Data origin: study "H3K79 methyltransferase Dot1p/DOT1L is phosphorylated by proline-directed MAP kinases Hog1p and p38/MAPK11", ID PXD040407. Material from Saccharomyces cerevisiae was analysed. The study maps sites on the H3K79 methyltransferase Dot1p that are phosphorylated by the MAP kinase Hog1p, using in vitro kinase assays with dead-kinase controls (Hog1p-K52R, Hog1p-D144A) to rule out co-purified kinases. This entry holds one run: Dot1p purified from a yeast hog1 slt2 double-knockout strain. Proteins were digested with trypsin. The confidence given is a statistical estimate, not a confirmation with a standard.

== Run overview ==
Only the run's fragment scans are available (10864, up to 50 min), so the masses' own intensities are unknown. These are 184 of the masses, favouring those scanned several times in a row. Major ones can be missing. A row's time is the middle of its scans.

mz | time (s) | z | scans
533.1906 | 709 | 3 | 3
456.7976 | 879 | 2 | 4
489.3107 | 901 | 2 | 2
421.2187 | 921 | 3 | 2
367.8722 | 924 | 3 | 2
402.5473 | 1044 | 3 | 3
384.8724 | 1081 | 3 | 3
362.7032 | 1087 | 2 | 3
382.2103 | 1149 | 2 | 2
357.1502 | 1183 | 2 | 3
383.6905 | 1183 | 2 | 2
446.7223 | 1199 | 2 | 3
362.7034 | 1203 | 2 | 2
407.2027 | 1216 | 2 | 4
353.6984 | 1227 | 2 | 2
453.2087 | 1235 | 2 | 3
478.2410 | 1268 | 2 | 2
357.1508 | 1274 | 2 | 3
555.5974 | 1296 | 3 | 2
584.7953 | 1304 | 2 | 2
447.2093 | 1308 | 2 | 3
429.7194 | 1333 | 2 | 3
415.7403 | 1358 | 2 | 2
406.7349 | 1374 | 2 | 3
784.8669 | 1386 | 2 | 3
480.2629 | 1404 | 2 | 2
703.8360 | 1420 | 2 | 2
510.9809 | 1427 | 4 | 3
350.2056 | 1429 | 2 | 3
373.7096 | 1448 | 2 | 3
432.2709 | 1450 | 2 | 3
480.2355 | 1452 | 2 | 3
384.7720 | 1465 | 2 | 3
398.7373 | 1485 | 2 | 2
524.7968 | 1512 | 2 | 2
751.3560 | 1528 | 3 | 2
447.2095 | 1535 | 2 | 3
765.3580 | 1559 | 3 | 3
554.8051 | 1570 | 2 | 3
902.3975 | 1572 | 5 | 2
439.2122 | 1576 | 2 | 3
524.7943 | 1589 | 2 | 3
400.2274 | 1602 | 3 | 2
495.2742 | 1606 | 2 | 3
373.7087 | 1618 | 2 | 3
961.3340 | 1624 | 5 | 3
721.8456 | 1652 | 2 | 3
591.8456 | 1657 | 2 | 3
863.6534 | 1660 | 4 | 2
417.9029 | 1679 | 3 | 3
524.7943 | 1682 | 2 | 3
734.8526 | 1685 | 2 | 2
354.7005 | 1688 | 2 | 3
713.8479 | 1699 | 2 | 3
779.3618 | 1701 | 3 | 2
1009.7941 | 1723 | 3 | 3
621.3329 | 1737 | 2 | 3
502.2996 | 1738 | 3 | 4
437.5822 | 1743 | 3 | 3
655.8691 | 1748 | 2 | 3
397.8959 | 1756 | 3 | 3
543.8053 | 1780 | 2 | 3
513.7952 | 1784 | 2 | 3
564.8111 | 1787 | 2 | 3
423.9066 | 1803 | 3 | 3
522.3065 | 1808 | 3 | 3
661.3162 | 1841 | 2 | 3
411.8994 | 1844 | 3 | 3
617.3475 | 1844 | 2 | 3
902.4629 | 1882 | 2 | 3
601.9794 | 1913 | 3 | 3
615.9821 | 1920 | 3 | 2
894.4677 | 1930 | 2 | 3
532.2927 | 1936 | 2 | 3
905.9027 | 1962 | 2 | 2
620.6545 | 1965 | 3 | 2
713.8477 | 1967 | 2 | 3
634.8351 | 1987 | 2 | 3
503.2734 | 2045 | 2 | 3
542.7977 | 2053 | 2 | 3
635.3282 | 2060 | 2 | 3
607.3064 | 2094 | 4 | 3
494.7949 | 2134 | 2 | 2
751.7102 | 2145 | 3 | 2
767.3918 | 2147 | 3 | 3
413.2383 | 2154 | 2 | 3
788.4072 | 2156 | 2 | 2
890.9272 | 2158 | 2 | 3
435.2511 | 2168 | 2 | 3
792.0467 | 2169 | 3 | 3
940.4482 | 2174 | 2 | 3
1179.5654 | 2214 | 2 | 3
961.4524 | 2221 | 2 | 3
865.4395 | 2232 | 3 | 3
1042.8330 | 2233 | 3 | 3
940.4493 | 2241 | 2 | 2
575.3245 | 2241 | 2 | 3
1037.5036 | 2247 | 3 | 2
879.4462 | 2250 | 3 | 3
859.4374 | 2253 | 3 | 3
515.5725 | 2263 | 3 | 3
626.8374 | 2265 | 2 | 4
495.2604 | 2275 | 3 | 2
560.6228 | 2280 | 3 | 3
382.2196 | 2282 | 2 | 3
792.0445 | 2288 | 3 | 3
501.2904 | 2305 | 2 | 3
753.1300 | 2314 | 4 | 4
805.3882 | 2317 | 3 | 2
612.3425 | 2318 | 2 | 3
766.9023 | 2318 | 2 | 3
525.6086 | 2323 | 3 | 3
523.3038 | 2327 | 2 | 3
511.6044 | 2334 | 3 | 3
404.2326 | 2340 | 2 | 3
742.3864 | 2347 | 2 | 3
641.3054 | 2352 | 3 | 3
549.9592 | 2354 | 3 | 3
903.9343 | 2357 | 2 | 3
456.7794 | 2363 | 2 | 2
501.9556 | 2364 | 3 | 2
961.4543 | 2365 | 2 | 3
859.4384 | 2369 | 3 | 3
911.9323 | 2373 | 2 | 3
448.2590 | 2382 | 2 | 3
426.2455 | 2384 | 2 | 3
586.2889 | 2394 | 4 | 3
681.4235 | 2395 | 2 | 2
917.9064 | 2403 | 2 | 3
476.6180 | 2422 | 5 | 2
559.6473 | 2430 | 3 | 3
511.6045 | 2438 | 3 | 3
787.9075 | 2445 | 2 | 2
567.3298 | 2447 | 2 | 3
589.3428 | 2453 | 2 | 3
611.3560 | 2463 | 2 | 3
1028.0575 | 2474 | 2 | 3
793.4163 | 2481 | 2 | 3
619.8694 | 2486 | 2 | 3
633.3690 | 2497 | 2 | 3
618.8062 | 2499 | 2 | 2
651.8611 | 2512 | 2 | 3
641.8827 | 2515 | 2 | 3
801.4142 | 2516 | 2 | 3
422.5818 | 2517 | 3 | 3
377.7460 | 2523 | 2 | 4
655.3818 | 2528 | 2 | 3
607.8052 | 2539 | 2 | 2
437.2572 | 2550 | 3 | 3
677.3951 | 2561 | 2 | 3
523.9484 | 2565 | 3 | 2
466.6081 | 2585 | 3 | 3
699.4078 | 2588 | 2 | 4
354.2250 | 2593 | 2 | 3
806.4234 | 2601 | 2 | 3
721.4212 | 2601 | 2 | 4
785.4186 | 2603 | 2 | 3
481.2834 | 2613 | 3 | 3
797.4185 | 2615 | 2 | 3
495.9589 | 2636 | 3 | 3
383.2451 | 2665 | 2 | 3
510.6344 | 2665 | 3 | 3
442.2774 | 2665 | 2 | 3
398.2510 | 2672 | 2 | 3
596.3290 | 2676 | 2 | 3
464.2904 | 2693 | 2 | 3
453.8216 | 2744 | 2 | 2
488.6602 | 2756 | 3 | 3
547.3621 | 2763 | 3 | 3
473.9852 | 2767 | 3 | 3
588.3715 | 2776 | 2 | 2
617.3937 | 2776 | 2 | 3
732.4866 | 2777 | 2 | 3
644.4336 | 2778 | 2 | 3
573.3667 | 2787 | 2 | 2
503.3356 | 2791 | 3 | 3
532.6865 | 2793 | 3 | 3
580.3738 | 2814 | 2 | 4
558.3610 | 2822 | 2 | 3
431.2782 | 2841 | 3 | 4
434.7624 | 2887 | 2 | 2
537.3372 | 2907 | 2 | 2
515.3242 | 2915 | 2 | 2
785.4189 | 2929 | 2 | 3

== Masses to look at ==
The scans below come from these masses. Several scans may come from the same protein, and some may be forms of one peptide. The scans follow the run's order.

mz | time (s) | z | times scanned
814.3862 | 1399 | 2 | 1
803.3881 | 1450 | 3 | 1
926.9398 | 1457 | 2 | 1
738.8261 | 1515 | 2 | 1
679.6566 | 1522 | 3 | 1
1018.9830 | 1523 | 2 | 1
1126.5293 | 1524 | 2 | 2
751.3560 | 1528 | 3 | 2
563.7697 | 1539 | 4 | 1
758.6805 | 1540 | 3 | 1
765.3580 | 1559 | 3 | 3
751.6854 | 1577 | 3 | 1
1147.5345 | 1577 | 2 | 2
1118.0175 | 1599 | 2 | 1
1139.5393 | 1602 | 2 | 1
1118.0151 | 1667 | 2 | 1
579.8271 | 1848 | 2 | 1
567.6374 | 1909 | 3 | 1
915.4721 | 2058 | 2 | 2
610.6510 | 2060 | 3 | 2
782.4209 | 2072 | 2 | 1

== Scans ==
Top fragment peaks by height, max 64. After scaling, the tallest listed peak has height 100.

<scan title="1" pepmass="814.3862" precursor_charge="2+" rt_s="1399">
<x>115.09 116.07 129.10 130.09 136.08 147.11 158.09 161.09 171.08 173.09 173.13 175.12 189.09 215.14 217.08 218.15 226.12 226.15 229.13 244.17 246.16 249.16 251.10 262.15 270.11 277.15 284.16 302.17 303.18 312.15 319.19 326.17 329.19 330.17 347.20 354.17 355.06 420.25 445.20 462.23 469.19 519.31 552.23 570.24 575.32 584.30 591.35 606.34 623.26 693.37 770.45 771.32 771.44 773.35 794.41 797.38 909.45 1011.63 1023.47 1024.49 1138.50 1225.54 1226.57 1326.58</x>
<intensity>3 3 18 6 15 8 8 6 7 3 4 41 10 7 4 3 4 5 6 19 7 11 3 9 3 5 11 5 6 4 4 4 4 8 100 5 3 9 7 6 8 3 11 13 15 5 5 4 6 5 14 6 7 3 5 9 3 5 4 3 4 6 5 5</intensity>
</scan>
Fragment matches: 129.10 (y1-H2O+), 130.09 (y1-NH3+), 147.11 (y1+), 161.09 (a2+), 171.08 (b2-H2O+), 189.09 (b2+), 218.15 (y2+), 284.16 (b3-H2O+), 302.17 (b3+), 319.19 (y3+), 420.25 (y4+), 519.31 (y5+), 606.34 (y6+), 693.37 (y7+), 794.41 (y8+), 909.45 (y9+), 1023.47 (y10+), 1138.50 (y11+), 1225.54 (y12+), 1326.58 (y13+)
Candidates:
#1 TSLTSDNDTSSVTTAK	secure, 99%
From: Histone-lysine N-methyltransferase, H3 lysine-79 specific (DOT1, Q04089)

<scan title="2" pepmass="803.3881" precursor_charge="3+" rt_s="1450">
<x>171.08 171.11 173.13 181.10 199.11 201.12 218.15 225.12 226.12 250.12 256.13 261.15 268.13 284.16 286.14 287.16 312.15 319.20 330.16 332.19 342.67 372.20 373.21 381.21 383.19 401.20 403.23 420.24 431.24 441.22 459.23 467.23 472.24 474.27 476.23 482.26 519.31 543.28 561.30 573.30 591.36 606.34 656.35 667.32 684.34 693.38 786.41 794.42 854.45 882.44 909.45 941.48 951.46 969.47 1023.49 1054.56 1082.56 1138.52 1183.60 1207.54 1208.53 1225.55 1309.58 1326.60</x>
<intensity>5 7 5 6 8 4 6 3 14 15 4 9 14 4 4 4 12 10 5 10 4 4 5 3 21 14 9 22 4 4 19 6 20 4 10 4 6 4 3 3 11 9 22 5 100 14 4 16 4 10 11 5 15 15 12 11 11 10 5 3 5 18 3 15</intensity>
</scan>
Relative to scan 1, this peptide measures about 780.38 Da heavier. The peaks in common include that scan's y6+, y7+, y8+, y9+, y10+, y11+, y12+ and y13+. Moved by the same mass: that scan's b2+ to 969.47 (b9+ here), b3+ to 1082.56 (b10+ here).
Fragment matches: 171.11 (internal PT-CO), 181.10 (internal PT-H2O), 199.11 (internal PT), 201.12 (y2-NH3+), 218.15 (y2+), 226.12 (internal PQ), 268.13 (internal PTS-H2O), 286.14 (internal PTS), 319.20 (y3+), 342.67 (b6++), 372.20 (b3+), 373.21 (internal VTTA), 420.24 (y4+), 431.24 (a4+), 441.22 (b4-H2O+), 459.23 (b4+), 476.23 (b9-H2O++), 519.31 (y5+), 606.34 (y6+), 656.35 (a6+), 667.32 (b6-NH3+), 684.34 (b6+), 693.38 (y7+), 794.42 (y8+), 854.45 (a8+), 882.44 (b8+), 909.45 (y9+), 941.48 (a9+), 951.46 (b9-H2O+), 969.47 (b9+), 1023.49 (y10+), 1054.56 (a10+), 1082.56 (b10+), 1138.52 (y11+), 1183.60 (b11+), 1207.54 (y12-H2O+), 1208.53 (y12-NH3+), 1225.55 (y12+), 1309.58 (y13-NH3+), 1326.60 (y13+)
Candidates:
#1 RTNSPQPTSLTSDNDTSSVTTAK	secure, 99%
From: Histone-lysine N-methyltransferase, H3 lysine-79 specific (DOT1, Q04089)

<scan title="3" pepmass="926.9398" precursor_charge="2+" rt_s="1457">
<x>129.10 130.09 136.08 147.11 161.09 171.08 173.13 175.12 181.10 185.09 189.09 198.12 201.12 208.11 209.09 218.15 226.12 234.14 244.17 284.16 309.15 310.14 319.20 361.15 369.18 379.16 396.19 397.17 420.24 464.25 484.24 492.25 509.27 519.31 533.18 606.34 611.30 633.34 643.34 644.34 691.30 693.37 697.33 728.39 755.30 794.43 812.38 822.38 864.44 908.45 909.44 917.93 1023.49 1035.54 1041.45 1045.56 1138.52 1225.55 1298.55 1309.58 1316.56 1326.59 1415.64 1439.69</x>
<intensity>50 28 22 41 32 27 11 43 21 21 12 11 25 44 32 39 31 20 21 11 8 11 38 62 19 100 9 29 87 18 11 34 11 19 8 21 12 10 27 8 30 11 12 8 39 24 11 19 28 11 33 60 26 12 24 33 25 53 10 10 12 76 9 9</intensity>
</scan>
Against scan 1, the neutral mass is about 225.11 Da heavier. The peaks in common include scan 1's y6+, y7+, y8+, y9+, y10+, y11+, y12+ and y13+.
Fragment matches: 129.10 (y1-H2O+), 130.09 (y1-NH3+), 147.11 (y1+), 161.09 (internal TS-CO), 171.08 (internal TS-H2O), 189.09 (internal TS), 198.12 (a2+), 201.12 (y2-NH3+), 208.11 (b2-H2O+), 209.09 (b2-NH3+), 218.15 (y2+), 226.12 (b2+), 309.15 (b3-H2O+), 310.14 (b3-NH3+), 319.20 (y3+), 396.19 (b4-H2O+), 397.17 (b4-NH3+), 420.24 (y4+), 509.27 (b5-H2O+), 519.31 (y5+), 606.34 (y6+), 611.30 (b6-NH3+), 693.37 (y7+), 794.43 (y8+), 812.38 (b8-H2O+), 909.44 (y9+), 917.93 (precursor-H2O++), 1023.49 (y10+), 1041.45 (b10-H2O+), 1138.52 (y11+), 1225.55 (y12+), 1309.58 (y13-NH3+), 1316.56 (b13-H2O+), 1326.59 (y13+), 1415.64 (b14-H2O+), 1439.69 (y14+)
Candidates:
#1 QPTSLTSDNDTSSVTTAK	secure, 99%
From: Histone-lysine N-methyltransferase, H3 lysine-79 specific (DOT1, Q04089)

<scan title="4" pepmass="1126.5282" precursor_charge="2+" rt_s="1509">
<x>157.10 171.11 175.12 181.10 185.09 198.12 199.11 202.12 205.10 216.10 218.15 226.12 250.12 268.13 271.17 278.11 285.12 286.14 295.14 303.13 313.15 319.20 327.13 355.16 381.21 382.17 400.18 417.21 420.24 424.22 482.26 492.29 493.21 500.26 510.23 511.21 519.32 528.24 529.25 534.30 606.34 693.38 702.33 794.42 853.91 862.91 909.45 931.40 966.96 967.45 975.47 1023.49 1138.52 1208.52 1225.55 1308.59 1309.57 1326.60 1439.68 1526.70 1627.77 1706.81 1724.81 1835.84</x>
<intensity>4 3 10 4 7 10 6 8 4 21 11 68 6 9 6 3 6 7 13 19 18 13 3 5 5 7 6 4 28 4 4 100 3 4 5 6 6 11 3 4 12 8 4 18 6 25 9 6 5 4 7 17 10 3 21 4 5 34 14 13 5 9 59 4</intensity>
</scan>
Compared with scan 2, this peptide measures about 156.10 Da lighter. Shared peaks include scan 2's y6+, y7+, y8+, y9+, y10+, y11+, y12+ and y13+. Shifted by that mass: scan 2's b3+ to 216.10 (b2+ here), b4+ to 303.13 (b3+ here), b6+ to 528.24 (b5+ here).
Fragment matches: 157.10 (internal SP-CO), 171.11 (internal PT-CO), 181.10 (internal PT-H2O), 185.09 (internal SP), 198.12 (internal PQ-CO), 199.11 (internal PT), 216.10 (b2+), 218.15 (y2+), 226.12 (internal PQ), 268.13 (internal PTS-H2O), 285.12 (b3-H2O+), 286.14 (internal PTS), 295.14 (internal SPQ-H2O), 303.13 (b3+), 313.15 (internal SPQ), 319.20 (y3+), 382.17 (b4-H2O+), 400.18 (b4+), 420.24 (y4+), 424.22 (internal PQPT), 510.23 (b5-H2O+), 511.21 (b5-NH3+), 519.32 (y5+), 528.24 (b5+), 606.34 (y6+), 693.38 (y7+), 794.42 (y8+), 853.91 (y17-H2O++), 862.91 (y17++), 909.45 (y9+), 975.47 (y19++), 1023.49 (y10+), 1138.52 (y11+), 1208.52 (y12-NH3+), 1225.55 (y12+), 1308.59 (y13-H2O+), 1309.57 (y13-NH3+), 1326.60 (y13+), 1439.68 (y14+), 1526.70 (y15+), 1627.77 (y16+), 1706.81 (y17-H2O+), 1724.81 (y17+), 1835.84 (y18-NH3+)
Candidates:
#1 TNSPQPTSLTSDNDTSSVTTAK	secure, 99%
From: Histone-lysine N-methyltransferase, H3 lysine-79 specific (DOT1, Q04089)

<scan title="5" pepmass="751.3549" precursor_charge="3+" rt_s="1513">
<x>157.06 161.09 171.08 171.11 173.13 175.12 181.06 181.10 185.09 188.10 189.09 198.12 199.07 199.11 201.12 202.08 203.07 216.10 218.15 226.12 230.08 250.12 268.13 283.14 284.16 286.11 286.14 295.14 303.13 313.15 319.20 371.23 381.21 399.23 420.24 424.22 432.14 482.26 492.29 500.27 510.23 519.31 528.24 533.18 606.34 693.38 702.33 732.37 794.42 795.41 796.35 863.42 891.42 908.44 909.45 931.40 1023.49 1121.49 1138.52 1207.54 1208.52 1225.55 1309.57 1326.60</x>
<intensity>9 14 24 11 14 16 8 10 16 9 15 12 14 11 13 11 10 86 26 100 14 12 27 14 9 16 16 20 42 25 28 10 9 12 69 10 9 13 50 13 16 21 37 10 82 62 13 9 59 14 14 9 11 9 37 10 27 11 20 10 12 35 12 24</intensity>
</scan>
Same neutral mass as scan 4, at another charge and at about the same time. Shared peaks include scan 4's y6+, y7+, y8+, y9+, y10+, y11+, y12+ and y13+.
Fragment matches: 161.09 (internal TS-CO), 171.08 (internal TS-H2O), 171.11 (internal PT-CO), 181.10 (internal PT-H2O), 185.09 (internal SP), 188.10 (a2+), 189.09 (internal TS), 198.12 (internal PQ-CO), 199.07 (b2-NH3+), 199.11 (internal PT), 201.12 (y2-NH3+), 202.08 (internal NS), 203.07 (internal SD), 216.10 (b2+), 218.15 (y2+), 226.12 (internal PQ), 230.08 (internal DN), 295.14 (internal SPQ-H2O), 303.13 (b3+), 313.15 (internal SPQ), 319.20 (y3+), 420.24 (y4+), 424.22 (internal PQPT), 432.14 (internal SDND), 500.27 (internal PTSLT), 510.23 (b5-H2O+), 519.31 (y5+), 528.24 (b5+), 606.34 (y6+), 693.38 (y7+), 794.42 (y8+), 796.35 (b8-NH3+), 908.44 (b9-H2O+), 909.45 (y9+), 1023.49 (y10+), 1121.49 (y11-NH3+), 1138.52 (y11+), 1207.54 (y12-H2O+), 1208.52 (y12-NH3+), 1225.55 (y12+), 1309.57 (y13-NH3+), 1326.60 (y13+)
Candidates:
#1 TNSPQPTSLTSDNDTSSVTTAK	secure, 99%
From: Histone-lysine N-methyltransferase, H3 lysine-79 specific (DOT1, Q04089)

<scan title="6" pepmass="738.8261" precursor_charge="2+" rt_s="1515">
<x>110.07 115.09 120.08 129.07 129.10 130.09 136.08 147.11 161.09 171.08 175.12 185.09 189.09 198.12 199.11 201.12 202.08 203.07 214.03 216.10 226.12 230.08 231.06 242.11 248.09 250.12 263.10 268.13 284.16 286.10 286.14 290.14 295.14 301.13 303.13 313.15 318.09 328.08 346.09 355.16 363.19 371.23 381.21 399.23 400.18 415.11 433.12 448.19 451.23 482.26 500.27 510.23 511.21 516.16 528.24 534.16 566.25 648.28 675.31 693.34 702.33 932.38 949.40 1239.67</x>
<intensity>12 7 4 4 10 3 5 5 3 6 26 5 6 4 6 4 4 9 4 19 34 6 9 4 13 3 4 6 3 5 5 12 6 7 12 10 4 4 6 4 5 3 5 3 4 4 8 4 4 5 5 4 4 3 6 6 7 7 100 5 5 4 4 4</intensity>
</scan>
Relative to scan 4, this peptide measures about 775.40 Da lighter. The peaks in common include that scan's b2+, b3+, b4+ and b5+. Shifted by that mass: scan 4's y10+ to 248.09 (y2+ here), y17+ to 949.40 (y9+ here).
Fragment matches: 216.10 (b2+), 230.08 (y2-H2O+), 231.06 (y2-NH3+), 248.09 (y2+), 268.13 (internal PTS-H2O), 286.10 (b3-NH3+), 286.14 (internal PTS), 295.14 (internal SPQ-H2O), 303.13 (b3+), 313.15 (internal SPQ), 346.09 (y3-NH3+), 400.18 (b4+), 433.12 (y4-NH3+), 500.27 (internal PTSLT), 510.23 (b5-H2O+), 511.21 (b5-NH3+), 528.24 (b5+), 534.16 (y5-NH3+), 932.38 (y9-NH3+), 949.40 (y9+)
Candidates:
#1 TNSPQPTSLTSDND	probable, 90%
From: Histone-lysine N-methyltransferase, H3 lysine-79 specific (DOT1, Q04089)

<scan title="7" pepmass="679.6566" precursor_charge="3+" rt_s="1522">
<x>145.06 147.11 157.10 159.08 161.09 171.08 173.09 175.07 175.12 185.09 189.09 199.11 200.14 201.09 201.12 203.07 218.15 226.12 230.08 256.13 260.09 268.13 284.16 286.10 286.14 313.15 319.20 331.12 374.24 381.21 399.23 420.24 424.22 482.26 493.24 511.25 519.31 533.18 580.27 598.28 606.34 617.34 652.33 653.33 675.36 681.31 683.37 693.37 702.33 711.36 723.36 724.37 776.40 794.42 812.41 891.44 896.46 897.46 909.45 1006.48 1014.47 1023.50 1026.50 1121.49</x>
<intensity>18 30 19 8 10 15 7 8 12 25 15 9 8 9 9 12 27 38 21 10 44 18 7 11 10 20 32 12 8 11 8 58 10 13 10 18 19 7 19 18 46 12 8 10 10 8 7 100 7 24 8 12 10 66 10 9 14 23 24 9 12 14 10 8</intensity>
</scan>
Relative to scan 3, this peptide measures about 184.08 Da heavier. Recurring here: scan 3's y3+, y4+, y5+, y6+, y7+, y8+, y9+ and y10+.
Fragment matches: 147.11 (y1+), 157.10 (a2+), 161.09 (internal TS-CO), 171.08 (internal TS-H2O), 173.09 (internal TA), 175.07 (internal SS), 185.09 (b2+), 189.09 (internal TS), 199.11 (internal PT), 200.14 (y2-H2O+), 201.12 (y2-NH3+), 203.07 (internal SD), 218.15 (y2+), 226.12 (internal PQ), 230.08 (internal DN), 268.13 (internal PTS-H2O), 286.14 (internal PTS), 313.15 (b3+), 319.20 (y3+), 331.12 (internal NDT), 399.23 (internal PTSL), 420.24 (y4+), 424.22 (internal PQPT), 493.24 (b5-H2O+), 511.25 (b5+), 519.31 (y5+), 580.27 (b6-H2O+), 598.28 (b6+), 606.34 (y6+), 675.36 (y7-H2O+), 683.37 (a7+), 693.37 (y7+), 711.36 (b7+), 794.42 (y8+), 812.41 (b8+), 891.44 (y9-H2O+), 909.45 (y9+), 1014.47 (b10+), 1023.50 (y10+), 1121.49 (y11-NH3+)
Candidates:
#1 SPQPTSLTSDNDTSSVTTAK	secure, 99%
From: Histone-lysine N-methyltransferase, H3 lysine-79 specific (DOT1, Q04089)

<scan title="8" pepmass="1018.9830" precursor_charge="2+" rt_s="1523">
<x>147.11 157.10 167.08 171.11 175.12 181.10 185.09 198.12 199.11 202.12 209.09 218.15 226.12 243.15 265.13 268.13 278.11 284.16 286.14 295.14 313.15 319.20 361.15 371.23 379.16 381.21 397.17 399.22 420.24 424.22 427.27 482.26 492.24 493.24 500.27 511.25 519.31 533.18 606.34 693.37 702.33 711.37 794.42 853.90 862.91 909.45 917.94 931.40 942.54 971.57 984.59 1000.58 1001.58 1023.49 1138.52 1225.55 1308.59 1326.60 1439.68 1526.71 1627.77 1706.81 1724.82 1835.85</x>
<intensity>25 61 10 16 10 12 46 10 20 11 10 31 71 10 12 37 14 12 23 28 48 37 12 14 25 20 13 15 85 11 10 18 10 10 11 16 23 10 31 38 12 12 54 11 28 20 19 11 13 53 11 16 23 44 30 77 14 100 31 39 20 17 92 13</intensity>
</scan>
The same neutral mass as scan 7, in a different charge state and at about the same time. Recurring here: scan 7's y3+, y4+, y5+, y6+, y7+, y8+, y9+ and y10+.
Fragment matches: 147.11 (y1+), 157.10 (a2+), 167.08 (b2-H2O+), 171.11 (internal PT-CO), 181.10 (internal PT-H2O), 185.09 (b2+), 198.12 (internal PQ-CO), 199.11 (internal PT), 218.15 (y2+), 226.12 (internal PQ), 268.13 (internal PTS-H2O), 286.14 (internal PTS), 295.14 (b3-H2O+), 313.15 (b3+), 319.20 (y3+), 399.22 (internal PTSL), 420.24 (y4+), 424.22 (internal PQPT), 493.24 (b5-H2O+), 500.27 (internal PTSLT), 511.25 (b5+), 519.31 (y5+), 606.34 (y6+), 693.37 (y7+), 711.37 (b7+), 794.42 (y8+), 853.90 (y17-H2O++), 862.91 (y17++), 909.45 (y9+), 917.94 (y18-H2O++), 1023.49 (y10+), 1138.52 (y11+), 1225.55 (y12+), 1308.59 (y13-H2O+), 1326.60 (y13+), 1439.68 (y14+), 1526.71 (y15+), 1627.77 (y16+), 1706.81 (y17-H2O+), 1724.82 (y17+), 1835.85 (y18-NH3+)
Candidates:
#1 SPQPTSLTSDNDTSSVTTAK	secure, 99%
From: Histone-lysine N-methyltransferase, H3 lysine-79 specific (DOT1, Q04089)

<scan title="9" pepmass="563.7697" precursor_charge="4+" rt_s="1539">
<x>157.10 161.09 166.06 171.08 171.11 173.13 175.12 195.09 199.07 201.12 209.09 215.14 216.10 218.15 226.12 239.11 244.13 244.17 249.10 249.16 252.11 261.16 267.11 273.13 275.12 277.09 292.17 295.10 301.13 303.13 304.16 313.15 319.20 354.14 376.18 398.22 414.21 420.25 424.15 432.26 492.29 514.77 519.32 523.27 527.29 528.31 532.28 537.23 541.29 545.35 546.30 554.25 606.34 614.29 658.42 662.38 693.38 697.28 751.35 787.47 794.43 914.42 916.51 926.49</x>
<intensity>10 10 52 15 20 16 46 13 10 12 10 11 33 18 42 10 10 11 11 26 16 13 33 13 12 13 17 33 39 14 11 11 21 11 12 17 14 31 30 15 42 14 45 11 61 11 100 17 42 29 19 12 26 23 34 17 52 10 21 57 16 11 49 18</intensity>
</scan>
The same neutral mass as scan 5, in a different charge state and at about the same time. Recurring here: that scan's b3+, y2+, y3+, y4+, y5+, y6+, y7+ and y8+.
Fragment matches: 199.07 (b2-NH3+), 201.12 (y2-NH3+), 216.10 (b2+), 218.15 (y2+), 303.13 (b3+), 319.20 (y3+), 420.25 (y4+), 519.32 (y5+), 606.34 (y6+), 693.38 (y7+), 794.43 (y8+)
Candidates:
#1 TNSPQPTSLTSDNDTSSVTTAK	probable, 90%
From: Histone-lysine N-methyltransferase, H3 lysine-79 specific (DOT1, Q04089)
Looks chimeric with: YKLTGVIYHHGVSSDGGHYTADVYHSEHNK/6 at m/z 562.77, with 261.16 (y2+), 292.17 (b2+), 398.22 (y3+), 614.29 (y5+), 662.38 (b6+), 751.35 (y6+), 914.42 (y7+)

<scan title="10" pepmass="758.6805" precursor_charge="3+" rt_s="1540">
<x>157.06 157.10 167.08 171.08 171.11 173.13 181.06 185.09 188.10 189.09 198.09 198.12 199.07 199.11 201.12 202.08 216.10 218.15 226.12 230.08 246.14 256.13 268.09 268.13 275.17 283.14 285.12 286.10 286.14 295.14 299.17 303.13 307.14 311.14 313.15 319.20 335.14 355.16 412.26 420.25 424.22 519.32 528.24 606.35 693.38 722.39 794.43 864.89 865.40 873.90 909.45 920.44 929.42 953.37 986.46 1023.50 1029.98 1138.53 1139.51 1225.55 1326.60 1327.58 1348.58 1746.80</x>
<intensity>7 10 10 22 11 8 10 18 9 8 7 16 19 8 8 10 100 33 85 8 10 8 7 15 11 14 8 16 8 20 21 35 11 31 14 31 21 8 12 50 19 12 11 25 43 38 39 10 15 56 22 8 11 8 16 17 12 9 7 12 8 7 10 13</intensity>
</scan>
Fragment matches: none
Candidates: not identified

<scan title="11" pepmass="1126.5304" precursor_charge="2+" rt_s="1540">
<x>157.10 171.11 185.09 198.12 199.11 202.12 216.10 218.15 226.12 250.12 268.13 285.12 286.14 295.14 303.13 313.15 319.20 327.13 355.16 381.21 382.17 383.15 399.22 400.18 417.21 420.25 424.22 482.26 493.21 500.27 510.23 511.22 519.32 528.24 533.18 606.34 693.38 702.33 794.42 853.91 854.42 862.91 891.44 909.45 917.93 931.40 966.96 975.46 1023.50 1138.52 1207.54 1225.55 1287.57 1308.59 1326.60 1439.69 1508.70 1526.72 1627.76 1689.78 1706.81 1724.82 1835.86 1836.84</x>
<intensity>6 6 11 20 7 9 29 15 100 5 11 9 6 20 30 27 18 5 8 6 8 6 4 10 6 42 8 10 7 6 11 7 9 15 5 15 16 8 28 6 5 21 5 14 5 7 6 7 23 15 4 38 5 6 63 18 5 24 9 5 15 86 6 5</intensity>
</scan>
Same neutral mass as scan 5, in a different charge state and at about the same time. Shared peaks include that scan's y6+, y7+, y8+, y9+, y10+, y11+, y12+ and y13+.
Fragment matches: 157.10 (internal SP-CO), 171.11 (internal PT-CO), 185.09 (internal SP), 198.12 (internal PQ-CO), 199.11 (internal PT), 216.10 (b2+), 218.15 (y2+), 226.12 (internal PQ), 268.13 (internal PTS-H2O), 285.12 (b3-H2O+), 286.14 (internal PTS), 295.14 (internal SPQ-H2O), 303.13 (b3+), 313.15 (internal SPQ), 319.20 (y3+), 382.17 (b4-H2O+), 383.15 (b4-NH3+), 399.22 (internal PTSL), 400.18 (b4+), 420.25 (y4+), 424.22 (internal PQPT), 500.27 (internal PTSLT), 510.23 (b5-H2O+), 519.32 (y5+), 528.24 (b5+), 606.34 (y6+), 693.38 (y7+), 794.42 (y8+), 853.91 (y17-H2O++), 862.91 (y17++), 891.44 (y9-H2O+), 909.45 (y9+), 917.93 (y18-H2O++), 966.96 (y19-NH3++), 975.46 (y19++), 1023.50 (y10+), 1138.52 (y11+), 1207.54 (y12-H2O+), 1225.55 (y12+), 1308.59 (y13-H2O+), 1326.60 (y13+), 1439.69 (y14+), 1508.70 (y15-H2O+), 1526.72 (y15+), 1627.76 (y16+), 1706.81 (y17-H2O+), 1724.82 (y17+), 1835.86 (y18-NH3+)
Candidates:
#1 TNSPQPTSLTSDNDTSSVTTAK	secure, 99%
From: Histone-lysine N-methyltransferase, H3 lysine-79 specific (DOT1, Q04089)

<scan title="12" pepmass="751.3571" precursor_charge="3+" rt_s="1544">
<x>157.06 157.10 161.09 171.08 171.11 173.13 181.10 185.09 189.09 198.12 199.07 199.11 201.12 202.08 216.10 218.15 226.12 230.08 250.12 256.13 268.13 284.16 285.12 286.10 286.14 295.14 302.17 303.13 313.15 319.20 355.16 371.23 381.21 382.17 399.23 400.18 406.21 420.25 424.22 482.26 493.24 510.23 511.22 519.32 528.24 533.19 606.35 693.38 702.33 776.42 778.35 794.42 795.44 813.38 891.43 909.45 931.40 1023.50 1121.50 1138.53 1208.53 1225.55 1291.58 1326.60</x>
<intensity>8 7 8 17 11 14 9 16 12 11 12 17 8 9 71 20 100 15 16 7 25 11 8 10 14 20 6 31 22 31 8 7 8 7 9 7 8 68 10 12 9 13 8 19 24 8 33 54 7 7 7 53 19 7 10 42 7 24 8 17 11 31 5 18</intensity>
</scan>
The same neutral mass as scan 9, in a different charge state and at about the same time. Recurring here: scan 9's b3+, y2+, y3+, y4+, y5+, y6+, y7+ and y8+.
Fragment matches: 157.10 (internal SP-CO), 161.09 (internal TS-CO), 171.08 (internal TS-H2O), 171.11 (internal PT-CO), 181.10 (internal PT-H2O), 185.09 (internal SP), 189.09 (internal TS), 198.12 (internal PQ-CO), 199.07 (b2-NH3+), 199.11 (internal PT), 201.12 (y2-NH3+), 202.08 (internal NS), 216.10 (b2+), 218.15 (y2+), 226.12 (internal PQ), 230.08 (internal DN), 268.13 (internal PTS-H2O), 285.12 (b3-H2O+), 286.10 (b3-NH3+), 286.14 (internal PTS), 295.14 (internal SPQ-H2O), 302.17 (y3-NH3+), 303.13 (b3+), 313.15 (internal SPQ), 319.20 (y3+), 382.17 (b4-H2O+), 399.23 (internal PTSL), 400.18 (b4+), 420.25 (y4+), 424.22 (internal PQPT), 510.23 (b5-H2O+), 511.22 (b5-NH3+), 519.32 (y5+), 528.24 (b5+), 606.35 (y6+), 693.38 (y7+), 776.42 (y8-H2O+), 794.42 (y8+), 813.38 (b8+), 891.43 (y9-H2O+), 909.45 (y9+), 1023.50 (y10+), 1121.50 (y11-NH3+), 1138.53 (y11+), 1208.53 (y12-NH3+), 1225.55 (y12+), 1326.60 (y13+)
Candidates:
#1 TNSPQPTSLTSDNDTSSVTTAK	secure, 99%
From: Histone-lysine N-methyltransferase, H3 lysine-79 specific (DOT1, Q04089)

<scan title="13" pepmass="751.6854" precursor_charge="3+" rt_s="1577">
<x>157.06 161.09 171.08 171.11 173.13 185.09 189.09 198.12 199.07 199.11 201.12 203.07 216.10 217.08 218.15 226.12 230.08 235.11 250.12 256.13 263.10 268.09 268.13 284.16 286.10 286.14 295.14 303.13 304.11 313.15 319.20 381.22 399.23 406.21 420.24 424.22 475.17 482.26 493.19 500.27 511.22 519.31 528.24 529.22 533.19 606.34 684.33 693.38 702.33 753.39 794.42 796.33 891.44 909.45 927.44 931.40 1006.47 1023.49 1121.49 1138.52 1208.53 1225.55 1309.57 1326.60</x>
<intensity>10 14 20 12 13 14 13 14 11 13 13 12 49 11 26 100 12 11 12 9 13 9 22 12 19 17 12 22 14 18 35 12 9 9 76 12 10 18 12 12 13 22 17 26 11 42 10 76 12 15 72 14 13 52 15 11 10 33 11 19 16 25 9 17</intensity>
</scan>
Relative to scan 9, the neutral mass is about 0.98 Da heavier. Recurring here: that scan's y2+, y3+, y4+, y5+, y6+, y7+ and y8+. Moved by the same mass: scan 9's b2+ to 217.08, b3+ to 304.11.
Fragment matches: 171.11 (internal PT-CO), 185.09 (internal SP), 189.09 (a2+), 198.12 (internal PQ-CO), 199.07 (b2-H2O+), 199.11 (internal PT), 201.12 (y2-NH3+), 203.07 (internal N(deam)S), 217.08 (b2+), 218.15 (y2+), 226.12 (internal PQ), 230.08 (internal DN), 268.13 (internal PTS-H2O), 286.10 (b3-H2O+), 286.14 (internal PTS), 295.14 (internal SPQ-H2O), 304.11 (b3+), 313.15 (internal SPQ), 319.20 (y3+), 420.24 (y4+), 424.22 (internal PQPT), 500.27 (internal PTSLT), 519.31 (y5+), 529.22 (b5+), 606.34 (y6+), 693.38 (y7+), 794.42 (y8+), 891.44 (y9-H2O+), 909.45 (y9+), 927.44 (b9+), 1006.47 (y10-NH3+), 1023.49 (y10+), 1121.49 (y11-NH3+), 1138.52 (y11+), 1208.53 (y12-NH3+), 1225.55 (y12+), 1309.57 (y13-NH3+), 1326.60 (y13+)
Candidates:
#1 TN(deam)SPQPTSLTSDNDTSSVTTAK	favoured, 65%
#2 TNSPQ(deam)PTSLTSDNDTSSVTTAK	outside chance, 25%
The fragments leave the site open.
From: Histone-lysine N-methyltransferase, H3 lysine-79 specific (DOT1, Q04089)

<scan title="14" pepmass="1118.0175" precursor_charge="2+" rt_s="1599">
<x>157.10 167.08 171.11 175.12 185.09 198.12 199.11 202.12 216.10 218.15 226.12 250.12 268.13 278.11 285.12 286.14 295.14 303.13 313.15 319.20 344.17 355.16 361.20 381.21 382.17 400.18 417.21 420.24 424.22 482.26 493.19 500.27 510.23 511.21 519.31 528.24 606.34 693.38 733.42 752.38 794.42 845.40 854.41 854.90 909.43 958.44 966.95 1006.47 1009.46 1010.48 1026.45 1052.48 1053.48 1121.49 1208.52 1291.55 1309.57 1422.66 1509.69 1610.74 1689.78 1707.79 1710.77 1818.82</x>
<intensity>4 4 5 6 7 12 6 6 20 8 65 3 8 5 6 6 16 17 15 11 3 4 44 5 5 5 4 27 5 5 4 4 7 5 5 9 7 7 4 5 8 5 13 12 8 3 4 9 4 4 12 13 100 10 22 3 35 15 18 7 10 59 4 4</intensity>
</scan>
Against scan 4, the neutral mass is about 17.02 Da lighter. The peaks in common include scan 4's b5+, y2+, y3+, y4+, y5+, y6+, y7+ and y8+. Shifted by that mass: scan 4's y10+ to 1006.47, y11+ to 1121.49, y12+ to 1208.52, y13+ to 1309.57, y14+ to 1422.66.
Fragment matches: 157.10 (internal SP-CO), 167.08 (internal SP-H2O), 171.11 (internal PT-CO), 185.09 (internal SP), 198.12 (internal PQ-CO), 199.11 (internal PT), 216.10 (b2+), 218.15 (y2+), 226.12 (internal PQ), 268.13 (internal PTS-H2O), 285.12 (b3-H2O+), 286.14 (internal PTS), 295.14 (internal SPQ-H2O), 303.13 (b3+), 313.15 (internal SPQ), 319.20 (y3+), 382.17 (b4-H2O+), 400.18 (b4+), 420.24 (y4+), 424.22 (internal PQPT), 500.27 (internal PTSLT), 510.23 (b5-H2O+), 511.21 (b5-NH3+), 519.31 (y5+), 528.24 (b5+), 606.34 (y6+), 693.38 (y7+), 794.42 (y8+), 845.40 (y17-H2O++), 909.43 (b9-NH3+), 958.44 (y19-NH3++), 966.95 (y19++), 1006.47 (y10+), 1010.48 (y20++), 1121.49 (y11+), 1208.52 (y12+), 1291.55 (y13-H2O+), 1309.57 (y13+), 1422.66 (y14+), 1509.69 (y15+), 1610.74 (y16+), 1689.78 (y17-H2O+), 1707.79 (y17+), 1818.82 (y18-NH3+)
Candidates:
#1 TNSPQPTSLTSDN(-nh3)DTSSVTTAK	favoured, 75%
From: Histone-lysine N-methyltransferase, H3 lysine-79 specific (DOT1, Q04089), if the peptide is right

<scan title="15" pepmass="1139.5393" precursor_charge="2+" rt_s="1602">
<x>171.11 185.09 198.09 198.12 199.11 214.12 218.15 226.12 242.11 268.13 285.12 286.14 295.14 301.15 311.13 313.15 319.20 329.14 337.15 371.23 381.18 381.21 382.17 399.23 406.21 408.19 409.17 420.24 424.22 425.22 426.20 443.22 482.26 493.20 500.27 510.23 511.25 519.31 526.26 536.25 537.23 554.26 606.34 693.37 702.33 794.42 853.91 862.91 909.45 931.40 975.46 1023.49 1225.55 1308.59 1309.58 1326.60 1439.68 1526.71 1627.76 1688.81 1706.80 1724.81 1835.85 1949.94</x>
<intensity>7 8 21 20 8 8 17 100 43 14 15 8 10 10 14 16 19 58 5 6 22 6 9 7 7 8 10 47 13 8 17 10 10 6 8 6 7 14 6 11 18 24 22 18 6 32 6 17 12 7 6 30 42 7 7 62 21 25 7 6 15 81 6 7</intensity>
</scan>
Compared with scan 9, this peptide measures about 26.01 Da heavier. Shared peaks include that scan's y2+, y3+, y4+, y5+, y6+, y7+ and y8+. Shifted by that mass: scan 9's b2+ to 242.11, b3+ to 329.14.
Fragment matches: 171.11 (internal PT-CO), 185.09 (internal SP), 198.12 (internal PQ-CO), 199.11 (internal PT), 214.12 (a2+), 218.15 (y2+), 226.12 (internal PQ), 242.11 (b2+), 268.13 (internal PTS-H2O), 286.14 (internal PTS), 295.14 (internal SPQ-H2O), 301.15 (a3+), 311.13 (b3-H2O+), 313.15 (internal SPQ), 319.20 (y3+), 329.14 (b3+), 408.19 (b4-H2O+), 409.17 (b4-NH3+), 420.24 (y4+), 424.22 (internal PQPT), 426.20 (b4+), 500.27 (internal PTSLT), 511.25 (internal PQPTS), 519.31 (y5+), 526.26 (a5+), 536.25 (b5-H2O+), 537.23 (b5-NH3+), 554.26 (b5+), 606.34 (y6+), 693.37 (y7+), 794.42 (y8+), 853.91 (y17-H2O++), 862.91 (y17++), 909.45 (y9+), 975.46 (y19++), 1023.49 (y10+), 1225.55 (y12+), 1308.59 (y13-H2O+), 1309.58 (y13-NH3+), 1326.60 (y13+), 1439.68 (y14+), 1526.71 (y15+), 1627.76 (y16+), 1706.80 (y17-H2O+), 1724.81 (y17+), 1835.85 (y18-NH3+), 1949.94 (y19+)
Candidates:
#1 (+26)-TNSPQPTSLTSDNDTSSVTTAK	favoured, 75%
From: Histone-lysine N-methyltransferase, H3 lysine-79 specific (DOT1, Q04089), if the peptide is right

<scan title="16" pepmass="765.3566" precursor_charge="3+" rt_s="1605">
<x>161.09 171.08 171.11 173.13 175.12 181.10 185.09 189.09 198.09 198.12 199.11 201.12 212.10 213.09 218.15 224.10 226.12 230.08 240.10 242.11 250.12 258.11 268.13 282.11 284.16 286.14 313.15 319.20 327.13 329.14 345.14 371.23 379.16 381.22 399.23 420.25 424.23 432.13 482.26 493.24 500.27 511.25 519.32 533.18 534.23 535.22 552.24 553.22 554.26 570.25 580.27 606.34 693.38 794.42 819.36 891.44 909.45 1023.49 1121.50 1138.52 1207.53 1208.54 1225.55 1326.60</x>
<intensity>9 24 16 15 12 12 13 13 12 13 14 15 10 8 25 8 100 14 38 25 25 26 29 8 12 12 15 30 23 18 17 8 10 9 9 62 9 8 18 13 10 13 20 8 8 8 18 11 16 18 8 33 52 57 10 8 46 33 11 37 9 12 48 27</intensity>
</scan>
Against scan 9, this peptide measures about 42.00 Da heavier. Shared peaks include scan 9's y2+, y3+, y4+, y5+, y6+, y7+ and y8+.
Fragment matches: 161.09 (internal TS-CO), 171.08 (internal TS-H2O), 171.11 (internal PT-CO), 181.10 (internal PT-H2O), 185.09 (internal SP), 189.09 (internal TS), 198.12 (internal PQ-CO), 199.11 (internal PT), 201.12 (y2-NH3+), 218.15 (y2+), 226.12 (internal PQ), 230.08 (internal DN), 240.10 (b2-H2O+), 258.11 (b2+), 268.13 (internal PTS-H2O), 286.14 (internal PTS), 313.15 (internal SPQ), 319.20 (y3+), 327.13 (b3-H2O+), 345.14 (b3+), 399.23 (internal PTSL), 420.25 (y4+), 432.13 (internal SDND), 511.25 (internal PQPTS), 519.32 (y5+), 552.24 (b5-H2O+), 553.22 (b5-NH3+), 570.25 (b5+), 606.34 (y6+), 693.38 (y7+), 794.42 (y8+), 891.44 (y9-H2O+), 909.45 (y9+), 1023.49 (y10+), 1121.50 (y11-NH3+), 1138.52 (y11+), 1207.53 (y12-H2O+), 1208.54 (y12-NH3+), 1225.55 (y12+), 1326.60 (y13+)
Candidates:
#1 (ac)-TNSPQPTSLTSDNDTSSVTTAK	probable, 90%
From: Histone-lysine N-methyltransferase, H3 lysine-79 specific (DOT1, Q04089)

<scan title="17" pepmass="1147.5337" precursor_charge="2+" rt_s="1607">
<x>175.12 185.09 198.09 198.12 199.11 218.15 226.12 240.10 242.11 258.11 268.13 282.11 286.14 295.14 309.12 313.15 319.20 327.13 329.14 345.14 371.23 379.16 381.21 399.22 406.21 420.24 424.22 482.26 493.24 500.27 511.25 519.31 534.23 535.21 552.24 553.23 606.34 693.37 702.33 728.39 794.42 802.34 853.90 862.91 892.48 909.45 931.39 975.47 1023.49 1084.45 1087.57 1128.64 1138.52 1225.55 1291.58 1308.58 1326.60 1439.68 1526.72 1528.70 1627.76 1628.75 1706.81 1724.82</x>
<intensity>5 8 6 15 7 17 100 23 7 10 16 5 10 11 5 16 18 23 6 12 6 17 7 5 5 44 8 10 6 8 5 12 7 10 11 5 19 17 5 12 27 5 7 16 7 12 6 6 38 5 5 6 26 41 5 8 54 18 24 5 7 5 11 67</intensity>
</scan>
The same neutral mass as scan 16, in a different charge state and at about the same time. Shared peaks include that scan's y6+, y7+, y8+, y9+, y10+, y11+, y12+ and y13+.
Fragment matches: 185.09 (internal SP), 198.12 (internal PQ-CO), 199.11 (internal PT), 218.15 (y2+), 226.12 (internal PQ), 240.10 (b2-H2O+), 258.11 (b2+), 268.13 (internal PTS-H2O), 286.14 (internal PTS), 295.14 (internal SPQ-H2O), 313.15 (internal SPQ), 319.20 (y3+), 327.13 (b3-H2O+), 345.14 (b3+), 399.22 (internal PTSL), 420.24 (y4+), 424.22 (internal PQPT), 500.27 (internal PTSLT), 511.25 (internal PQPTS), 519.31 (y5+), 552.24 (b5-H2O+), 553.23 (b5-NH3+), 606.34 (y6+), 693.37 (y7+), 794.42 (y8+), 853.90 (y17-H2O++), 862.91 (y17++), 909.45 (y9+), 975.47 (y19++), 1023.49 (y10+), 1138.52 (y11+), 1225.55 (y12+), 1308.58 (y13-H2O+), 1326.60 (y13+), 1439.68 (y14+), 1526.72 (y15+), 1627.76 (y16+), 1706.81 (y17-H2O+), 1724.82 (y17+)
Candidates:
#1 (ac)-TNSPQPTSLTSDNDTSSVTTAK	favoured, 75%
From: Histone-lysine N-methyltransferase, H3 lysine-79 specific (DOT1, Q04089), if the peptide is right

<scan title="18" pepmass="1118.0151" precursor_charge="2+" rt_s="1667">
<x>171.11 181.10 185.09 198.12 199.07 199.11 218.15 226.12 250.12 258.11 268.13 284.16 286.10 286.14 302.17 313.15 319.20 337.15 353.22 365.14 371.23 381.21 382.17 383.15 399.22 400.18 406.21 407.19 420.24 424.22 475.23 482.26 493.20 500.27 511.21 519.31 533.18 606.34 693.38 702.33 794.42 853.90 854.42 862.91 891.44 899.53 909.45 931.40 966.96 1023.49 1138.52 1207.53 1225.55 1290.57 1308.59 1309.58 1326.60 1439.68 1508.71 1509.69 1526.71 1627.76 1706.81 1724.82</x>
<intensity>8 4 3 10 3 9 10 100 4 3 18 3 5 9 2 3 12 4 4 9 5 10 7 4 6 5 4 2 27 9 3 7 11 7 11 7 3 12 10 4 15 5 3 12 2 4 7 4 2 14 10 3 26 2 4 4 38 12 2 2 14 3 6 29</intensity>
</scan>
Compared with scan 4, the neutral mass is about 17.03 Da lighter. The peaks in common include scan 4's y10+, y11+, y12+, y14+, y15+, y16+, y17+ and y17++. Moved by the same mass: scan 4's b2+ to 199.07, b3+ to 286.10, b4+ to 383.15, b5+ to 511.21.
Fragment matches: 171.11 (internal PT-CO), 181.10 (internal PT-H2O), 185.09 (internal SP), 198.12 (internal PQ-CO), 199.07 (b2+), 199.11 (internal PT), 218.15 (y2+), 226.12 (internal PQ), 258.11 (a3+), 268.13 (internal PTS-H2O), 286.10 (b3+), 286.14 (internal PTS), 302.17 (y3-NH3+), 313.15 (internal SPQ), 319.20 (y3+), 365.14 (b4-H2O+), 383.15 (b4+), 399.22 (internal PTSL), 420.24 (y4+), 424.22 (internal PQPT), 500.27 (internal PTSLT), 511.21 (b5+), 519.31 (y5+), 606.34 (y6+), 693.38 (y7+), 794.42 (y8+), 853.90 (y17-H2O++), 862.91 (y17++), 966.96 (y19-NH3++), 1023.49 (y10+), 1138.52 (y11+), 1207.53 (y12-H2O+), 1225.55 (y12+), 1439.68 (y14+), 1508.71 (y15-H2O+), 1509.69 (y15-NH3+), 1526.71 (y15+), 1627.76 (y16+), 1706.81 (y17-H2O+), 1724.82 (y17+)
Candidates:
#1 TN(-nh3)SPQPTSLTSDNDTSSVTTAK	favoured, 70%
From: Histone-lysine N-methyltransferase, H3 lysine-79 specific (DOT1, Q04089), if the peptide is right

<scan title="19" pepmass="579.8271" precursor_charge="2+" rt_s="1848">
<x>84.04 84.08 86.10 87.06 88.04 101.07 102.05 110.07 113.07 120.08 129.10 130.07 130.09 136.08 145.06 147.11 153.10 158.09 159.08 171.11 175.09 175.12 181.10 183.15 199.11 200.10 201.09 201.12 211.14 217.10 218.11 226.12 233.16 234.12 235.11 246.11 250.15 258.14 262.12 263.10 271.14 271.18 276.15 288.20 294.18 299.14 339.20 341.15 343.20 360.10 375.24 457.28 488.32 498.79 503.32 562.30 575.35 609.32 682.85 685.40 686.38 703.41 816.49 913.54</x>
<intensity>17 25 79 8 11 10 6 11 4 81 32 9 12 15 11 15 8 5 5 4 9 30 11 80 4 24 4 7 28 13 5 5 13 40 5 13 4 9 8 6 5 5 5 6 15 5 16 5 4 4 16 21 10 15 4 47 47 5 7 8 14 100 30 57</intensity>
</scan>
Fragment matches: 84.04 (imm(Q-NH3)), 86.10 (imm(L/I)), 101.07 (imm(Q)), 145.06 (b2+), 158.09 (y1-NH3+), 159.08 (internal GT), 171.11 (internal TP-CO), 175.12 (y1+), 181.10 (internal TP-H2O), 183.15 (internal PI-CO), 199.11 (internal TP), 201.12 (internal SI), 211.14 (internal PI), 218.11 (a3+), 246.11 (b3+), 271.18 (y2-NH3+), 288.20 (y2+), 339.20 (internal PIQ), 343.20 (y6-H2O++), 375.24 (y3+), 457.28 (y8++), 488.32 (y4+), 498.79 (y9-H2O++), 575.35 (y5+), 685.40 (y6-H2O+), 686.38 (y6-NH3+), 703.41 (y6+), 816.49 (y7+), 913.54 (y8+)
Candidates:
#1 SGTPIQSISLR	secure, 99%
From: Histone-lysine N-methyltransferase, H3 lysine-79 specific (DOT1, Q04089)

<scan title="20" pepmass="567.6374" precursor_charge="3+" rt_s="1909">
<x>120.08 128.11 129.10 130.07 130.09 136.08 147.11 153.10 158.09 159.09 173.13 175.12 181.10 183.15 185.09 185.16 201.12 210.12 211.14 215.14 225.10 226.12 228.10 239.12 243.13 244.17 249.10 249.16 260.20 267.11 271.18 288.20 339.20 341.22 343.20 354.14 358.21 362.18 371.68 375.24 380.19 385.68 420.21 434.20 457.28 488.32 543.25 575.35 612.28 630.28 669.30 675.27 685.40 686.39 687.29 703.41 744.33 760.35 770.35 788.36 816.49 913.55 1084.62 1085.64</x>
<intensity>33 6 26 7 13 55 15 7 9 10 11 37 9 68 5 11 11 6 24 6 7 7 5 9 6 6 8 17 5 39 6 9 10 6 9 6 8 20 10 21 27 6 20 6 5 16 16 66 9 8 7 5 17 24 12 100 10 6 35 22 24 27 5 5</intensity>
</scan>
Relative to scan 19, the neutral mass is about 542.25 Da heavier. The peaks in common include scan 19's y2+, y3+, y4+, y5+, y6+, y7+, y8+ and y8++. Moved by the same mass: that scan's b3+ to 788.36 (b7+ here).
Fragment matches: 136.08 (imm(Y)), 158.09 (y1-NH3+), 173.13 (internal SI-CO), 175.12 (y1+), 183.15 (internal PI-CO), 201.12 (internal SI), 211.14 (internal PI), 215.14 (internal EI-CO), 239.12 (a2+), 243.13 (internal EI), 249.10 (b2-H2O+), 267.11 (b2+), 271.18 (y2-NH3+), 288.20 (y2+), 339.20 (internal PIQ), 343.20 (y6-H2O++), 358.21 (y3-NH3+), 362.18 (b3-H2O+), 375.24 (y3+), 380.19 (b3+), 385.68 (b7-H2O++), 434.20 (b8-H2O++), 457.28 (y8++), 488.32 (y4+), 543.25 (b4+), 575.35 (y5+), 612.28 (b5-H2O+), 630.28 (b5+), 669.30 (b6-H2O+), 685.40 (y6-H2O+), 686.39 (y6-NH3+), 703.41 (y6+), 770.35 (b7-H2O+), 788.36 (b7+), 816.49 (y7+), 913.55 (y8+)
Candidates:
#1 HEIYSGTPIQSISLR	secure, 99%
From: Histone-lysine N-methyltransferase, H3 lysine-79 specific (DOT1, Q04089)

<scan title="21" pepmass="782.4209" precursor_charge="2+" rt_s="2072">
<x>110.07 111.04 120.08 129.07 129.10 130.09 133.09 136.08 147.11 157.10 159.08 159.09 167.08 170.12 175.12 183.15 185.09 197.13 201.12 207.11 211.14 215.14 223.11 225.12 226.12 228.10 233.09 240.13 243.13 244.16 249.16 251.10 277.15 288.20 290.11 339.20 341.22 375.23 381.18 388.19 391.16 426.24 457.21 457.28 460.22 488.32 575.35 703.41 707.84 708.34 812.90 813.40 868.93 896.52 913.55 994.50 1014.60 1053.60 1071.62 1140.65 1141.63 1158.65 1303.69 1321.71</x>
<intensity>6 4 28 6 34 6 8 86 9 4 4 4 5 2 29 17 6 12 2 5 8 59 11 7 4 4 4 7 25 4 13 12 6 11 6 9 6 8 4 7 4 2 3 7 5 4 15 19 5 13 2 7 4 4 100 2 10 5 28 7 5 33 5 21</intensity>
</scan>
Against scan 20, this peptide measures about 137.06 Da lighter. The peaks in common include that scan's y1+, y2+, y3+, y4+, y5+, y6+, y8+ and y8++. Moved by the same mass: scan 20's b3+ to 243.13 (b2+ here).
Fragment matches: 136.08 (imm(Y)), 159.08 (internal GT), 175.12 (y1+), 183.15 (internal PI-CO), 201.12 (internal SI), 211.14 (internal PI), 215.14 (a2+), 223.11 (internal YS-CO), 225.12 (b2-H2O+), 233.09 (internal YS-H2O), 243.13 (b2+), 249.16 (internal IY-CO), 251.10 (internal YS), 277.15 (internal IY), 288.20 (y2+), 339.20 (internal PIQ), 375.23 (y3+), 388.19 (b3-H2O+), 426.24 (internal PIQS), 457.28 (y8++), 488.32 (y4+), 575.35 (y5+), 703.41 (y6+), 896.52 (y8-NH3+), 913.55 (y8+), 1014.60 (y9+), 1053.60 (y10-H2O+), 1071.62 (y10+), 1158.65 (y11+), 1321.71 (y12+)
Candidates:
#1 EIYSGTPIQSISLR	secure, 99%
From: Histone-lysine N-methyltransferase, H3 lysine-79 specific (DOT1, Q04089)

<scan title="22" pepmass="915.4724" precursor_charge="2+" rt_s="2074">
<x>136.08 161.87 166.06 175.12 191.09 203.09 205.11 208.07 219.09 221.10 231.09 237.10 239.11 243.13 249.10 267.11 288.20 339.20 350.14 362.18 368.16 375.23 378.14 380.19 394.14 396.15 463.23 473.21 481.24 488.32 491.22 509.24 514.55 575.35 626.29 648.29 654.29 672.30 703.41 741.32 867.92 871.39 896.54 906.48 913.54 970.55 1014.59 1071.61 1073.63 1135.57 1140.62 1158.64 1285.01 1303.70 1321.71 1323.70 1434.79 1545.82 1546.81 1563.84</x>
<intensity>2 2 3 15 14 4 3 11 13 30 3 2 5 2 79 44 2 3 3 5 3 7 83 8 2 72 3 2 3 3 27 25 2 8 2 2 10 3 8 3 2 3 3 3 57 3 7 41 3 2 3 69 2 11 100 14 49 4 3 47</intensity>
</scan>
Relative to scan 20, the neutral mass is about 129.04 Da heavier. Shared peaks include that scan's y1+, y2+, y3+, y4+, y5+, y6+ and y8+. Shifted by that mass: that scan's b2+ to 396.15 (b3+ here), b3+ to 509.24 (b4+ here), b4+ to 672.30 (b5+ here).
Fragment matches: 136.08 (imm(Y)), 175.12 (y1+), 239.11 (a2+), 243.13 (internal EI), 249.10 (b2-H2O+), 267.11 (b2+), 288.20 (y2+), 339.20 (internal PIQ), 362.18 (internal HEI-H2O), 368.16 (a3+), 375.23 (y3+), 378.14 (b3-H2O+), 380.19 (internal HEI), 396.15 (b3+), 481.24 (a4+), 488.32 (y4+), 491.22 (b4-H2O+), 509.24 (b4+), 575.35 (y5+), 654.29 (b5-H2O+), 672.30 (b5+), 703.41 (y6+), 741.32 (b6-H2O+), 913.54 (y8+), 1014.59 (y9+), 1071.61 (y10+), 1140.62 (y11-H2O+), 1158.64 (y11+), 1303.70 (y12-H2O+), 1321.71 (y12+), 1434.79 (y13+), 1545.82 (y14-H2O+), 1546.81 (y14-NH3+), 1563.84 (y14+)
Candidates:
#1 (ac)-SHEIYSGTPIQSISLR	probable, 90%
From: Histone-lysine N-methyltransferase, H3 lysine-79 specific (DOT1, Q04089)

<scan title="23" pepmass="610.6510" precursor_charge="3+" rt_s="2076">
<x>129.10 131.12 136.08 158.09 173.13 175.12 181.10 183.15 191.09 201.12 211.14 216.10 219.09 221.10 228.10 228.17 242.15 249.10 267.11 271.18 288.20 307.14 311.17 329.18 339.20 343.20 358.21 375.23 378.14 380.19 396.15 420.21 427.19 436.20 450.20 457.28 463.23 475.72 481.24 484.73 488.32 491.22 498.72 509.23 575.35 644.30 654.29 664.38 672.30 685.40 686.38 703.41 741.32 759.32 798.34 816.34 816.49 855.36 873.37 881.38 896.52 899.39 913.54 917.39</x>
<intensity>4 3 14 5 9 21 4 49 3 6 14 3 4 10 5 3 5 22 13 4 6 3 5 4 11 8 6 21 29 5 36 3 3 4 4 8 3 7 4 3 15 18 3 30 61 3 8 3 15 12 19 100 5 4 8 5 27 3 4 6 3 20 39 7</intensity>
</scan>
The same neutral mass as scan 22, at another charge and at about the same time. Shared peaks include scan 22's b5+, y1+, y2+, y3+, y4+, y5+, y6+ and y8+.
Fragment matches: 136.08 (imm(Y)), 158.09 (y1-NH3+), 173.13 (internal SI-CO), 175.12 (y1+), 183.15 (internal PI-CO), 201.12 (internal SI), 211.14 (internal PI), 216.10 (internal QS), 242.15 (internal IQ), 249.10 (b2-H2O+), 267.11 (b2+), 271.18 (y2-NH3+), 288.20 (y2+), 311.17 (internal IQS-H2O), 329.18 (internal IQS), 339.20 (internal PIQ), 343.20 (y6-H2O++), 358.21 (y3-NH3+), 375.23 (y3+), 378.14 (b3-H2O+), 380.19 (internal HEI), 396.15 (b3+), 450.20 (b8-H2O++), 457.28 (y8++), 481.24 (a4+), 488.32 (y4+), 491.22 (b4-H2O+), 498.72 (b9-H2O++), 509.23 (b4+), 575.35 (y5+), 644.30 (a5+), 654.29 (b5-H2O+), 672.30 (b5+), 685.40 (y6-H2O+), 686.38 (y6-NH3+), 703.41 (y6+), 741.32 (b6-H2O+), 798.34 (b7-H2O+), 816.34 (b7+), 816.49 (y7+), 896.52 (y8-NH3+), 899.39 (b8-H2O+), 913.54 (y8+), 917.39 (b8+)
Candidates:
#1 (ac)-SHEIYSGTPIQSISLR	probable, 90%
From: Histone-lysine N-methyltransferase, H3 lysine-79 specific (DOT1, Q04089)

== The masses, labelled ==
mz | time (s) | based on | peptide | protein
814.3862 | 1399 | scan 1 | TSLTSDNDTSSVTTAK | DOT1
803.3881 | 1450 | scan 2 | RTNSPQPTSLTSDNDTSSVTTAK | DOT1
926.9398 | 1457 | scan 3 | QPTSLTSDNDTSSVTTAK | DOT1
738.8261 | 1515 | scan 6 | TNSPQPTSLTSDND | DOT1
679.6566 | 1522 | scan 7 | SPQPTSLTSDNDTSSVTTAK | DOT1
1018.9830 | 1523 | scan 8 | SPQPTSLTSDNDTSSVTTAK | DOT1
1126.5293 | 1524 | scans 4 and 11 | TNSPQPTSLTSDNDTSSVTTAK | DOT1
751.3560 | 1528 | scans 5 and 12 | TNSPQPTSLTSDNDTSSVTTAK | DOT1
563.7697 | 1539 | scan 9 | TNSPQPTSLTSDNDTSSVTTAK | DOT1
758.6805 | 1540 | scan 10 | unknown | -
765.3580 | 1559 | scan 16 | (ac)-TNSPQPTSLTSDNDTSSVTTAK | DOT1
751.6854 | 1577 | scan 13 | TN(deam)SPQPTSLTSDNDTSSVTTAK (site uncertain) | DOT1
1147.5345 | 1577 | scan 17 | (ac)-TNSPQPTSLTSDNDTSSVTTAK (uncertain) | DOT1, if the peptide is right
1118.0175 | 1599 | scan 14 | TNSPQPTSLTSDN(-nh3)DTSSVTTAK (uncertain) | DOT1, if the peptide is right
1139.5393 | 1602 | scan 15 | (+26)-TNSPQPTSLTSDNDTSSVTTAK (uncertain) | DOT1, if the peptide is right
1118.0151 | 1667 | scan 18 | TN(-nh3)SPQPTSLTSDNDTSSVTTAK (uncertain) | DOT1, if the peptide is right
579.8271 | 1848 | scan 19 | SGTPIQSISLR | DOT1
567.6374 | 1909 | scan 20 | HEIYSGTPIQSISLR | DOT1
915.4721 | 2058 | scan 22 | (ac)-SHEIYSGTPIQSISLR | DOT1
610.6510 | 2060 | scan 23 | (ac)-SHEIYSGTPIQSISLR | DOT1
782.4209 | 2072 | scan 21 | EIYSGTPIQSISLR | DOT1

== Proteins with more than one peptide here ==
- Scans 1, 2, 3, 4, 5, 6, 7, 8, 9, 11, 12, 13, 16, 19, 20, 21, 22 and 23: 10 peptides of Histone-lysine N-methyltransferase, H3 lysine-79 specific (DOT1, Q04089). These scans cover residues 201-238 of its 582 residues. Scans 14, 15, 17 and 18 may belong here too.